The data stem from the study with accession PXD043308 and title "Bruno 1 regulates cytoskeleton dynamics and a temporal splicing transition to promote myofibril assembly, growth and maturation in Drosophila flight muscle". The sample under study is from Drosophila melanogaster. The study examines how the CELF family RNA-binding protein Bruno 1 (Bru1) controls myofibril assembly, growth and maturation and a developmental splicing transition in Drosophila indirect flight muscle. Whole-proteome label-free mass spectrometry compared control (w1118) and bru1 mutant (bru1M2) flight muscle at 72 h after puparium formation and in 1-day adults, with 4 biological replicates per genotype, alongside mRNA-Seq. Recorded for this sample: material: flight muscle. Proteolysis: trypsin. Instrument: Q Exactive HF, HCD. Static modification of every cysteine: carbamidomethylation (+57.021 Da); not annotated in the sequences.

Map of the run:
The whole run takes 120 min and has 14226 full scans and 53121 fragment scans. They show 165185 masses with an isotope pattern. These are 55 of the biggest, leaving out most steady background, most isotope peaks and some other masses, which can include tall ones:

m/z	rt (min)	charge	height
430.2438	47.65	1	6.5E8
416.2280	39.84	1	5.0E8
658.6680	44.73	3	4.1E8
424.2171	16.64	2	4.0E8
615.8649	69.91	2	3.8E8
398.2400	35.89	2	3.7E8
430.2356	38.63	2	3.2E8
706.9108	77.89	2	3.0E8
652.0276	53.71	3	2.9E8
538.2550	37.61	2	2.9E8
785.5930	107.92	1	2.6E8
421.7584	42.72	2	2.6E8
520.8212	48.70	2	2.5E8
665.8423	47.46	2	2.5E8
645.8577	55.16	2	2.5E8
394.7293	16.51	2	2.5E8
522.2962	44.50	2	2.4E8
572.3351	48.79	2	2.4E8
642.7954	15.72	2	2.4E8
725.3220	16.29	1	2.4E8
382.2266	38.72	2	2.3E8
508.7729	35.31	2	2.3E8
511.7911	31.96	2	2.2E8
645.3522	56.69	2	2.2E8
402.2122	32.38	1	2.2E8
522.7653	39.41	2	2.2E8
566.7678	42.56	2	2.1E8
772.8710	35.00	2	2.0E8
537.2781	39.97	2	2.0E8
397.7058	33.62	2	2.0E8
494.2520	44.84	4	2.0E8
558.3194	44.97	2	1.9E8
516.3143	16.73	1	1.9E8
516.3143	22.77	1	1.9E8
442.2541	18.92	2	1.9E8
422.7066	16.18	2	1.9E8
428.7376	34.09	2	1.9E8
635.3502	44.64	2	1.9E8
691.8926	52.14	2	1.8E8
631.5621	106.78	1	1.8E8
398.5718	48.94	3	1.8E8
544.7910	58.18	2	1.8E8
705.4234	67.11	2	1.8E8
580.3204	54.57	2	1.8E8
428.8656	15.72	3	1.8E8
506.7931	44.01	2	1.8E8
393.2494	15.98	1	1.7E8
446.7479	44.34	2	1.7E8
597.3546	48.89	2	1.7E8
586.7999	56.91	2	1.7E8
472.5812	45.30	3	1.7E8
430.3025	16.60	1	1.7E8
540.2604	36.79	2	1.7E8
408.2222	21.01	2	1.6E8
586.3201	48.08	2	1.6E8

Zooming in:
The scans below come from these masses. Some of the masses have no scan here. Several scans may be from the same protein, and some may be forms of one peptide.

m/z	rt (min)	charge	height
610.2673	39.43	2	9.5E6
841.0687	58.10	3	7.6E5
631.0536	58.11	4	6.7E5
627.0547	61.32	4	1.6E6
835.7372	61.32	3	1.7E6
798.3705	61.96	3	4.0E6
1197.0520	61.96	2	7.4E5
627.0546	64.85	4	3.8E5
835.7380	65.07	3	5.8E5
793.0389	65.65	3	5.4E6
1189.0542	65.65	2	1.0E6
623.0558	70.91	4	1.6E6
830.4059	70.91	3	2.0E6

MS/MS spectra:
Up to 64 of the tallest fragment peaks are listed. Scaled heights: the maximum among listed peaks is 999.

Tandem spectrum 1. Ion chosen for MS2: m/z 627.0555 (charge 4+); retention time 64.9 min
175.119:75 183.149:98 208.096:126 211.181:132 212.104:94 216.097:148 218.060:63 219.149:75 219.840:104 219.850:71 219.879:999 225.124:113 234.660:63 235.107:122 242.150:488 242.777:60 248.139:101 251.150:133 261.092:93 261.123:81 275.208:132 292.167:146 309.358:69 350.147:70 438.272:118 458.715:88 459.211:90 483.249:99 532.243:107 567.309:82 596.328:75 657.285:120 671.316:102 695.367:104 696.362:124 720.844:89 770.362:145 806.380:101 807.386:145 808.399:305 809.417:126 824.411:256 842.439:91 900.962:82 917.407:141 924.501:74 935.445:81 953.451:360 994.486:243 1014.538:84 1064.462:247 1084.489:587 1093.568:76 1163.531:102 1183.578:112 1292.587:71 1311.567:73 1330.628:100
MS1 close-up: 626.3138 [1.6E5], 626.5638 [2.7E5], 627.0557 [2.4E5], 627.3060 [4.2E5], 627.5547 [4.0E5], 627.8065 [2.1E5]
Candidate: LQQFFNHIM[Oxidation]FVMEQEEYKK
Assignment confidence: 99%
Alternative assignments: none found
From: Myosin heavy chain, muscle (Mhc, P05661)
Fragment ions: 225.12 -> b2-NH3 | 242.15 -> b2 | 275.21 -> y2 | 438.27 -> y3 | 567.31 -> y4 | 696.36 -> y5 | 807.39 -> y6-NH3 | 824.41 -> y6 | 935.45 -> y7-H2O | 953.45 -> y7 | 1084.49 -> y8 | 1183.58 -> y9 | 1330.63 -> y10

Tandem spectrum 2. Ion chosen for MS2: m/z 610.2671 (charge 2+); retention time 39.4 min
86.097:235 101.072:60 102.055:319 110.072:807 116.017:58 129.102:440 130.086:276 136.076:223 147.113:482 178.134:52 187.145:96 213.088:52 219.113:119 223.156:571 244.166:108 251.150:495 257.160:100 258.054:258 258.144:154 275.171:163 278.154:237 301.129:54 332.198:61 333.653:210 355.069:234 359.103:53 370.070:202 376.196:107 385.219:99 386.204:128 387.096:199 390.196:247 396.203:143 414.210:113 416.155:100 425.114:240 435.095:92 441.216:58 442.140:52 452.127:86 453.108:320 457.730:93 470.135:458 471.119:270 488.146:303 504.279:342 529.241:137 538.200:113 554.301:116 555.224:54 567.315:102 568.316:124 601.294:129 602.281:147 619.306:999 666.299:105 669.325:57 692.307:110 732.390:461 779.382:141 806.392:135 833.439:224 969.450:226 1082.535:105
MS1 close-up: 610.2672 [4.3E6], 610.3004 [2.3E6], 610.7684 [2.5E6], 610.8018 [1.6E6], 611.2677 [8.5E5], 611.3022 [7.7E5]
Candidate: CN[Ammonia-loss]ETLDTQQK
Assignment confidence: 75%
Alternative assignments: other 25%
From: Myosin heavy chain, muscle (Mhc, P05661), if the peptide is right
Fragment ions: 86.10 -> Imm-L/I | 101.07 -> Imm-Q | 102.06 -> Imm-E | 129.10 -> y1-H2O | 130.09 -> y1-NH3 | 147.11 -> y1 | 257.16 -> y2-H2O | 258.05 -> b2 | 258.14 -> y2-NH3 | 275.17 -> y2 | 359.10 -> a3 | 370.07 -> b3-NH3 | 385.22 -> y3-H2O | 386.20 -> y3-NH3 | 387.10 -> b3 | 470.14 -> b4-H2O | 471.12 -> b4-NH3 | 488.15 -> b4 | 504.28 -> y4 | 601.29 -> y5-H2O | 602.28 -> y5-NH3 | 619.31 -> y5 | 732.39 -> y6 | 833.44 -> y7

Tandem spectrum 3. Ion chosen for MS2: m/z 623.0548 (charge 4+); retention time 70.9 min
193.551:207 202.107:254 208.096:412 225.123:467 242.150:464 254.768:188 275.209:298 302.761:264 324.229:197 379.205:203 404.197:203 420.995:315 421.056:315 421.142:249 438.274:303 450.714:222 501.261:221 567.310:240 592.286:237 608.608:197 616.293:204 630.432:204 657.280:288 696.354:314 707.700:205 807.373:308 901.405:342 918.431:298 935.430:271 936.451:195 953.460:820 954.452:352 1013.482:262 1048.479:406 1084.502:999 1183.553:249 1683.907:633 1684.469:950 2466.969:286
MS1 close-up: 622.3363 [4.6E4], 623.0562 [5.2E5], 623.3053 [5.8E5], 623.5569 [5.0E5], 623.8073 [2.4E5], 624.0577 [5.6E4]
Relative to scan 1, this peptide measures about 16.00 Da lighter. The peaks in common include scan 1's b2, y2, y3, y4, y5, y7, y8 and y9.
Candidate: LQQFFNHIMFVMEQEEYKK
Assignment confidence: 90%
Alternative assignments: none found
From: Myosin heavy chain, muscle (Mhc, P05661)
Fragment ions: 225.12 -> b2-NH3 | 242.15 -> b2 | 275.21 -> y2 | 404.20 -> y6-NH3 2+ | 438.27 -> y3 | 567.31 -> y4 | 592.29 -> y9 2+ | 696.35 -> y5 | 807.37 -> y6-NH3 | 935.43 -> y7-H2O | 953.46 -> y7 | 1084.50 -> y8 | 1183.55 -> y9

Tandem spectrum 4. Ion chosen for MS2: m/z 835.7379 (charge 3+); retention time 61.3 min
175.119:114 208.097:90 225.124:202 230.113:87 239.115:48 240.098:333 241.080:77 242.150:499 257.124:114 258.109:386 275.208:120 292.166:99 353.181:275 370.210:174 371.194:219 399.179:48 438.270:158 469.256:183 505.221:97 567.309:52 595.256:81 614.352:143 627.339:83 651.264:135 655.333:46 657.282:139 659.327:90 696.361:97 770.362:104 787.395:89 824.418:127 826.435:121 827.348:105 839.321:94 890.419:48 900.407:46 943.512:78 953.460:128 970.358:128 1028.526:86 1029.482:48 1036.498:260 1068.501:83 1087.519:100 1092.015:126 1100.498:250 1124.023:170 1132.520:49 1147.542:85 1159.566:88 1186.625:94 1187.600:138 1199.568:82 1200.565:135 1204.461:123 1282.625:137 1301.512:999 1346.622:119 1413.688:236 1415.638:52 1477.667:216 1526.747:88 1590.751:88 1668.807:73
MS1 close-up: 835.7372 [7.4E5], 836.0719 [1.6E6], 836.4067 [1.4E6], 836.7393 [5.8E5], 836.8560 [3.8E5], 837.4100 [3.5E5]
Same neutral mass as scan 1, at another charge, but 4 min earlier. A modification may sit on another residue here, which would move the fragments between the two sites. Shared peaks include that scan's b2, y2, y3, y4, y5, y6 and y7.
Candidate: LQQFFNHIMFVM[Oxidation]EQEEYKK
Assignment confidence: 99%
Alternative assignments: none found
From: Myosin heavy chain, muscle (Mhc, P05661)
Fragment ions: 225.12 -> b2-NH3 | 242.15 -> b2 | 275.21 -> y2 | 353.18 -> b3-NH3 | 370.21 -> b3 | 399.18 -> FNH internal | 438.27 -> y3 | 567.31 -> y4 | 696.36 -> y5 | 824.42 -> y6 | 953.46 -> y7 | 1028.53 -> b8 | 1036.50 -> y8-CH4SO | 1068.50 -> y16 2+ | 1100.50 -> y8 | 1124.02 -> y17-NH3 2+ | 1132.52 -> y17 2+ | 1159.57 -> b9 | 1199.57 -> y9 | 1282.63 -> y10-CH4SO | 1346.62 -> y10 | 1477.67 -> y11 | 1526.75 -> y12-CH4SO | 1590.75 -> y12

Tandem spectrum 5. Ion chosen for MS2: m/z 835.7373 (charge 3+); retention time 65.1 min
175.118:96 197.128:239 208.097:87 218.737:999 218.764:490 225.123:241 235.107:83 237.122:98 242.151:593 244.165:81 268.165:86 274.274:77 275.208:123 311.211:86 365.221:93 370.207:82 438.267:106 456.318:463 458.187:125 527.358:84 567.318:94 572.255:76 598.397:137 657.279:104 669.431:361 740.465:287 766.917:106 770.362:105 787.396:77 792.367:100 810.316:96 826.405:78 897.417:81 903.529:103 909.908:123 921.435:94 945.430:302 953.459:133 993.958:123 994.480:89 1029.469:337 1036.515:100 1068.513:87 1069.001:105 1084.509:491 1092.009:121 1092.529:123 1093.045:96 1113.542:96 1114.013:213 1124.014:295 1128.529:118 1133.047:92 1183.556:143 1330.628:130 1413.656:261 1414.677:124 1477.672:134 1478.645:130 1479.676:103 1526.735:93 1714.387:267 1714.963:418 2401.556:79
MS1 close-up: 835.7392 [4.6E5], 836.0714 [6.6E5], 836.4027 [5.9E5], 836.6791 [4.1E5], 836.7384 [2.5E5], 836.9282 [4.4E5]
The same precursor as scan 4, but 4 min later. A modification may sit on another residue here, which would move the fragments between the two sites. The peaks in common include that scan's b2, b3, y2, y3, y4, y7, y11 and y16 2+.
Candidate: LQQFFNHIM[Oxidation]FVMEQEEYKK
Assignment confidence: 99%
Alternative assignments: none found
From: Myosin heavy chain, muscle (Mhc, P05661)
Fragment ions: 225.12 -> b2-NH3 | 242.15 -> b2 | 275.21 -> y2 | 370.21 -> b3 | 438.27 -> y3 | 567.32 -> y4 | 921.44 -> y14 2+ | 953.46 -> y7 | 1068.51 -> y16 2+ | 1084.51 -> y8 | 1124.01 -> y17-NH3 2+ | 1183.56 -> y9 | 1330.63 -> y10 | 1477.67 -> y11

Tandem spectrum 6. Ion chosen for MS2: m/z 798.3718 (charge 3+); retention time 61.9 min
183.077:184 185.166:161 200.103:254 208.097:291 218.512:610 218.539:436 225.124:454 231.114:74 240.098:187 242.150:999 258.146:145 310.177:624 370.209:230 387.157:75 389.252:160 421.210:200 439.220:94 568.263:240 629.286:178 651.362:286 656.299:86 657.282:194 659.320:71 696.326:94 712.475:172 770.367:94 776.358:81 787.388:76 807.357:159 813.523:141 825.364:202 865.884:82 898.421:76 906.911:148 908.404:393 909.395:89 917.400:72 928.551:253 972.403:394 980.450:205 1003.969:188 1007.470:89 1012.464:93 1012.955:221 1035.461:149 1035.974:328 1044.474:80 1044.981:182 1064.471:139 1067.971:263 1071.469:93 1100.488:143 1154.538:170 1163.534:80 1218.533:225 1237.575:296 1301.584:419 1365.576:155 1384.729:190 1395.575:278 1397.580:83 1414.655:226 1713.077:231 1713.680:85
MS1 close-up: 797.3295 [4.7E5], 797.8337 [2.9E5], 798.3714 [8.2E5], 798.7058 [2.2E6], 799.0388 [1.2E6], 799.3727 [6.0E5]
Against scan 5, the neutral mass is about 112.10 Da lighter. Shared peaks include scan 5's b2 and b3. Shifted by that mass: scan 5's y8 to 972.40 (y7 here), y9 to 1071.47 (y8 here), y10 to 1218.53 (y9 here), y11 to 1365.58 (y10 here).
Candidate: LQQFFNHIM[Oxidation]FVM[Oxidation]EQEEYK
Assignment confidence: 99%
Alternative assignments: none found
From: Myosin heavy chain, muscle (Mhc, P05661)
Fragment ions: 225.12 -> b2-NH3 | 242.15 -> b2 | 310.18 -> y2 | 370.21 -> b3 | 421.21 -> y3-H2O | 439.22 -> y3 | 568.26 -> y4 | 696.33 -> y5 | 776.36 -> b12-NH3 2+ | 807.36 -> y6-H2O | 825.36 -> y6 | 898.42 -> b7-NH3 | 908.40 -> y7-CH4SO | 972.40 -> y7 | 1007.47 -> y8-CH4SO | 1067.97 -> y16-NH3 2+ | 1071.47 -> y8 | 1154.54 -> y9-CH4SO | 1218.53 -> y9 | 1301.58 -> y10-CH4SO | 1365.58 -> y10 | 1414.66 -> y11-CH4SO

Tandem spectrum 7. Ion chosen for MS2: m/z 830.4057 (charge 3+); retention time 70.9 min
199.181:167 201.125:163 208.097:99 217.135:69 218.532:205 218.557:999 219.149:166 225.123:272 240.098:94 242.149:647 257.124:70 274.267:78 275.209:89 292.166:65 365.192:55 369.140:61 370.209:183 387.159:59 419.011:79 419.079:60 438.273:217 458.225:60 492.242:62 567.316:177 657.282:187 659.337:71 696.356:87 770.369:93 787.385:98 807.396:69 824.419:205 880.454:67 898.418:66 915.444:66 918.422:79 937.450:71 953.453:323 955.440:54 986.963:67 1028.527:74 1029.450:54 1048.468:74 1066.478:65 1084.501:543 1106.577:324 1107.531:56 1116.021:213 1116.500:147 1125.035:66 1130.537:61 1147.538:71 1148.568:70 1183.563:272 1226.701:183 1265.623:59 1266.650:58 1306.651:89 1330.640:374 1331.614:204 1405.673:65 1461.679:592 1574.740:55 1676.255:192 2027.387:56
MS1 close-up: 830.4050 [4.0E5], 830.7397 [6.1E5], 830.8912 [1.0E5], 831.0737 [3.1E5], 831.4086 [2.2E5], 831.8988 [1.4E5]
Same neutral mass as scan 3, at another charge and at about the same time. Recurring here: scan 3's b2, y2, y3, y4, y5, y7, y8 and y9.
Candidate: LQQFFNHIMFVMEQEEYKK
Assignment confidence: 99%
Alternative assignments: none found
From: Myosin heavy chain, muscle (Mhc, P05661)
Fragment ions: 225.12 -> b2-NH3 | 242.15 -> b2 | 257.12 -> QQ internal | 275.21 -> y2 | 292.17 -> YK internal | 365.19 -> NHI internal | 370.21 -> b3 | 438.27 -> y3 | 458.23 -> b7 2+ | 567.32 -> y4 | 696.36 -> y5 | 807.40 -> y6-NH3 | 824.42 -> y6 | 898.42 -> b7-NH3 | 915.44 -> b7 | 953.45 -> y7 | 986.96 -> y15 2+ | 1028.53 -> b8 | 1066.48 -> y8-H2O | 1084.50 -> y8 | 1116.02 -> y17-NH3 2+ | 1183.56 -> y9 | 1306.65 -> b10 | 1330.64 -> y10 | 1461.68 -> y11 | 1574.74 -> y12

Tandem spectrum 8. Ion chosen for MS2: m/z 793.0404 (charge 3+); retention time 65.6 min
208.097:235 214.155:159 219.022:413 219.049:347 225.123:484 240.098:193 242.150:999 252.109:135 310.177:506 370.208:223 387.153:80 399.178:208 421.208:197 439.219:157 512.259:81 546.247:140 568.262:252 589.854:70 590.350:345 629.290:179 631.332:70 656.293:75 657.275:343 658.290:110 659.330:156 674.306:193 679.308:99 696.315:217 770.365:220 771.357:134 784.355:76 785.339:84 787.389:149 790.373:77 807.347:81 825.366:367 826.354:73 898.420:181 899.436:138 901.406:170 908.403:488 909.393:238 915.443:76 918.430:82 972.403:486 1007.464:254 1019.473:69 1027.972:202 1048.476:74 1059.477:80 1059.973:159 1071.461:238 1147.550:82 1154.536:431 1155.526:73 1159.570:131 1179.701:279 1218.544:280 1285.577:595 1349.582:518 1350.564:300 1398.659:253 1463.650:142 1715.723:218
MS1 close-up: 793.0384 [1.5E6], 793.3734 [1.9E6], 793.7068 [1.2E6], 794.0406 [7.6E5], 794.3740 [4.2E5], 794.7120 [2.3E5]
Compared with scan 6, the neutral mass is about 15.99 Da lighter. The peaks in common include scan 6's y2, y3, y4, y5, y6, y7, y8 and y9. Moved by the same mass: that scan's y10 to 1349.58.
Candidate: LQQFFNHIMFVM[Oxidation]EQEEYK
Assignment confidence: 99%
Alternative assignments: none found
From: Myosin heavy chain, muscle (Mhc, P05661)
Fragment ions: 214.16 -> a2 | 225.12 -> b2-NH3 | 242.15 -> b2 | 252.11 -> NH internal | 310.18 -> y2 | 370.21 -> b3 | 387.15 -> EQE internal | 399.18 -> FNH internal | 421.21 -> y3-H2O | 439.22 -> y3 | 512.26 -> FNHI internal | 546.25 -> FFNH internal | 568.26 -> y4 | 696.32 -> y5 | 807.35 -> y6-H2O | 825.37 -> y6 | 898.42 -> b7-NH3 | 908.40 -> y7-CH4SO | 915.44 -> b7 | 972.40 -> y7 | 1007.46 -> y8-CH4SO | 1059.48 -> y16-H2O 2+ | 1059.97 -> y16-NH3 2+ | 1071.46 -> y8 | 1154.54 -> y9-CH4SO | 1159.57 -> b9 | 1218.54 -> y9 | 1285.58 -> y10-CH4SO | 1349.58 -> y10 | 1398.66 -> y11-CH4SO

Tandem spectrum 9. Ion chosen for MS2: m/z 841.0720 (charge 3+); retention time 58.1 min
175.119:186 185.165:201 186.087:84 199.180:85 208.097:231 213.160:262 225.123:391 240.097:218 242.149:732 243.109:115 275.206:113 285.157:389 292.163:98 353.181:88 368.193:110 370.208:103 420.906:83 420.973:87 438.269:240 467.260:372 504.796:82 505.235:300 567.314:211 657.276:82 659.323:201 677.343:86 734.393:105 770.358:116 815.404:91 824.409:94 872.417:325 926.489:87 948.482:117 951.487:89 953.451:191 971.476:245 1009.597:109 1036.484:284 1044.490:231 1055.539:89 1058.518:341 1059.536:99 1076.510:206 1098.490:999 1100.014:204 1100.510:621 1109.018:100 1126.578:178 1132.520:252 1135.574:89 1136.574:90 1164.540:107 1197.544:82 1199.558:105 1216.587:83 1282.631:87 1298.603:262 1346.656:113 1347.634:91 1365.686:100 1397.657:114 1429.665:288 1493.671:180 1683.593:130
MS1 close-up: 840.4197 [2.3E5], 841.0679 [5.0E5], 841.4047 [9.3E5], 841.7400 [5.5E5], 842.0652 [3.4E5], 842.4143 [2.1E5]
Relative to scan 1, the neutral mass is about 16.00 Da heavier. Recurring here: that scan's b2, y2, y3, y4, y6 and y7. Moved by the same mass: scan 1's y8 to 1100.51, y9 to 1199.56, y10 to 1346.66.
Candidate: LQQFFNHIM[Oxidation]FVM[Oxidation]EQEEYKK
Assignment confidence: 99%
Alternative assignments: none found
From: Myosin heavy chain, muscle (Mhc, P05661)
Fragment ions: 225.12 -> b2-NH3 | 242.15 -> b2 | 275.21 -> y2 | 353.18 -> b3-NH3 | 370.21 -> b3 | 438.27 -> y3 | 567.31 -> y4 | 824.41 -> y6 | 872.42 -> y13 2+ | 953.45 -> y7 | 1076.51 -> y16 2+ | 1100.51 -> y8 | 1199.56 -> y9 | 1282.63 -> y10-CH4SO | 1346.66 -> y10 | 1429.67 -> y11-CH4SO | 1493.67 -> y11

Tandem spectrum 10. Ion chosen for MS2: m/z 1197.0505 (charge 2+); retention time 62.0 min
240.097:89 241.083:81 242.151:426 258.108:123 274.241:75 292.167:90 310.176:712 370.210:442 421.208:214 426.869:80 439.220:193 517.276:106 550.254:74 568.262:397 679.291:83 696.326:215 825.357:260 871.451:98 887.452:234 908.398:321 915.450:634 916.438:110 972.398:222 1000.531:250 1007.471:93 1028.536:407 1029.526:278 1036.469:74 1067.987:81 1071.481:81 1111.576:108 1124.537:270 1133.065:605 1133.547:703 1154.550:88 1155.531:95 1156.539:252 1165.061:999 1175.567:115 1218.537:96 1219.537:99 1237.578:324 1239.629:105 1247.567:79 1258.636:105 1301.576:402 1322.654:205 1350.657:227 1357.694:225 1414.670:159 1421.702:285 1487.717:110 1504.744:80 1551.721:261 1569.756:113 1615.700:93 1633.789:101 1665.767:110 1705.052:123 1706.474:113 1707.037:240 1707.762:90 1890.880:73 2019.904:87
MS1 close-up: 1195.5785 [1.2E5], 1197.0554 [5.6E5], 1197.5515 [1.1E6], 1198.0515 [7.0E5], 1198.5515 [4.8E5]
The same neutral mass as scan 6, at another charge and at about the same time. The peaks in common include that scan's y2, y3, y4, y5, y6, y7, y8 and y9.
Candidate: LQQFFNHIM[Oxidation]FVM[Oxidation]EQEEYK
Assignment confidence: 99%
Alternative assignments: none found
From: Myosin heavy chain, muscle (Mhc, P05661)
Fragment ions: 240.10 -> EQ-H2O internal | 242.15 -> b2 | 258.11 -> EQ internal | 292.17 -> y2-H2O | 310.18 -> y2 | 370.21 -> b3 | 421.21 -> y3-H2O | 439.22 -> y3 | 517.28 -> b4 | 550.25 -> y4-H2O | 568.26 -> y4 | 679.29 -> y5-NH3 | 696.33 -> y5 | 825.36 -> y6 | 887.45 -> a7 | 908.40 -> y7-CH4SO | 915.45 -> b7 | 972.40 -> y7 | 1007.47 -> y8-CH4SO | 1028.54 -> b8 | 1067.99 -> y16-NH3 2+ | 1071.48 -> y8 | 1111.58 -> b9-CH4SO | 1165.06 -> precursor-CH4SO 2+ | 1175.57 -> b9 | 1218.54 -> y9 | 1219.54 -> y9 isotope | 1258.64 -> b10-CH4SO | 1301.58 -> y10-CH4SO | 1322.65 -> b10 | 1421.70 -> b11 | 1504.74 -> b12-CH4SO | 1551.72 -> b12-NH3 | 1615.70 -> y12 | 1633.79 -> b13-CH4SO | 1665.77 -> y13-CH4SO | 1890.88 -> b15-CH4SO

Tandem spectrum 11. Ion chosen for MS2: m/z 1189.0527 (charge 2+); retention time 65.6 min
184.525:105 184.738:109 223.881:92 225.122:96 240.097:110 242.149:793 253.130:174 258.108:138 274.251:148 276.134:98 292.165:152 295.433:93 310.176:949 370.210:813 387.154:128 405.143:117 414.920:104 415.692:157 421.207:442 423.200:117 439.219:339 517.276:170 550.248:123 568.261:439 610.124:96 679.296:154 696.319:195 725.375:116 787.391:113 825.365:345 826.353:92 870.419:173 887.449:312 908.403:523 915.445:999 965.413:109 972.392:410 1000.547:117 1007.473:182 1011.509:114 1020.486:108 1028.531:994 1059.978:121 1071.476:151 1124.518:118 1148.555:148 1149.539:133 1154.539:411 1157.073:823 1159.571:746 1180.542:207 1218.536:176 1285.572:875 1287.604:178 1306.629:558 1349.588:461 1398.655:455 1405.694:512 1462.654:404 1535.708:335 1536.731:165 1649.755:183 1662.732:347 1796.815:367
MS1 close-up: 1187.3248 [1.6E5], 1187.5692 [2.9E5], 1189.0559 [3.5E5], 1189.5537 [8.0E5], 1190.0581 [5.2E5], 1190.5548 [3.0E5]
Same neutral mass as scan 8, in a different charge state and at about the same time. The peaks in common include that scan's y3, y4, y5, y6, y7, y8, y9 and y10.
Candidate: LQQFFNHIMFVM[Oxidation]EQEEYK
Assignment confidence: 99%
Alternative assignments: none found
From: Myosin heavy chain, muscle (Mhc, P05661)
Fragment ions: 225.12 -> b2-NH3 | 240.10 -> EQ-H2O internal | 242.15 -> b2 | 258.11 -> EQ internal | 276.13 -> QF internal | 292.17 -> y2-H2O | 310.18 -> y2 | 370.21 -> b3 | 387.15 -> EQE internal | 405.14 -> M[Oxidation]EQ internal | 421.21 -> y3-H2O | 423.20 -> QFF internal | 439.22 -> y3 | 517.28 -> b4 | 550.25 -> y4-H2O | 568.26 -> y4 | 679.30 -> y5-NH3 | 696.32 -> y5 | 825.37 -> y6 | 887.45 -> a7 | 908.40 -> y7-CH4SO | 915.45 -> b7 | 972.39 -> y7 | 1007.47 -> y8-CH4SO | 1011.51 -> b8-NH3 | 1028.53 -> b8 | 1059.98 -> y16-NH3 2+ | 1071.48 -> y8 | 1154.54 -> y9-CH4SO | 1159.57 -> b9 | 1180.54 -> precursor-NH3 2+ | 1218.54 -> y9 | 1285.57 -> y10-CH4SO | 1306.63 -> b10 | 1349.59 -> y10 | 1398.66 -> y11-CH4SO | 1405.69 -> b11 | 1462.65 -> y11 | 1535.71 -> b12-NH3 | 1649.76 -> y13-CH4SO

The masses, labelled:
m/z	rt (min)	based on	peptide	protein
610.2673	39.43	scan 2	CN[Ammonia-loss]ETLDTQQK (uncertain)	Mhc, if the peptide is right
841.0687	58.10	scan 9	LQQFFNHIM[Oxidation]FVM[Oxidation]EQEEYKK	Mhc
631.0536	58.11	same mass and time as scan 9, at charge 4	LQQFFNHIM[Oxidation]FVM[Oxidation]EQEEYKK	Mhc
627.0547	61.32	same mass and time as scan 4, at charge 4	LQQFFNHIMFVM[Oxidation]EQEEYKK	Mhc
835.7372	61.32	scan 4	LQQFFNHIMFVM[Oxidation]EQEEYKK	Mhc
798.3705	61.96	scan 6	LQQFFNHIM[Oxidation]FVM[Oxidation]EQEEYK	Mhc
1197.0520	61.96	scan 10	LQQFFNHIM[Oxidation]FVM[Oxidation]EQEEYK	Mhc
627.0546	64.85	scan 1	LQQFFNHIM[Oxidation]FVMEQEEYKK	Mhc
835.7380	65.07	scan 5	LQQFFNHIM[Oxidation]FVMEQEEYKK	Mhc
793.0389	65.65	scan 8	LQQFFNHIMFVM[Oxidation]EQEEYK	Mhc
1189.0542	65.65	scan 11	LQQFFNHIMFVM[Oxidation]EQEEYK	Mhc
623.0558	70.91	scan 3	LQQFFNHIMFVMEQEEYKK	Mhc
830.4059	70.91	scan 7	LQQFFNHIMFVMEQEEYKK	Mhc

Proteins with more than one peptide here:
- Scans 1, 3, 4, 5, 6, 7, 8, 9, 10 and 11: 2 peptides of Myosin heavy chain, muscle (Mhc, P05661). These scans cover residues 484-502 of its 1962 residues. Scan 2 may belong here too.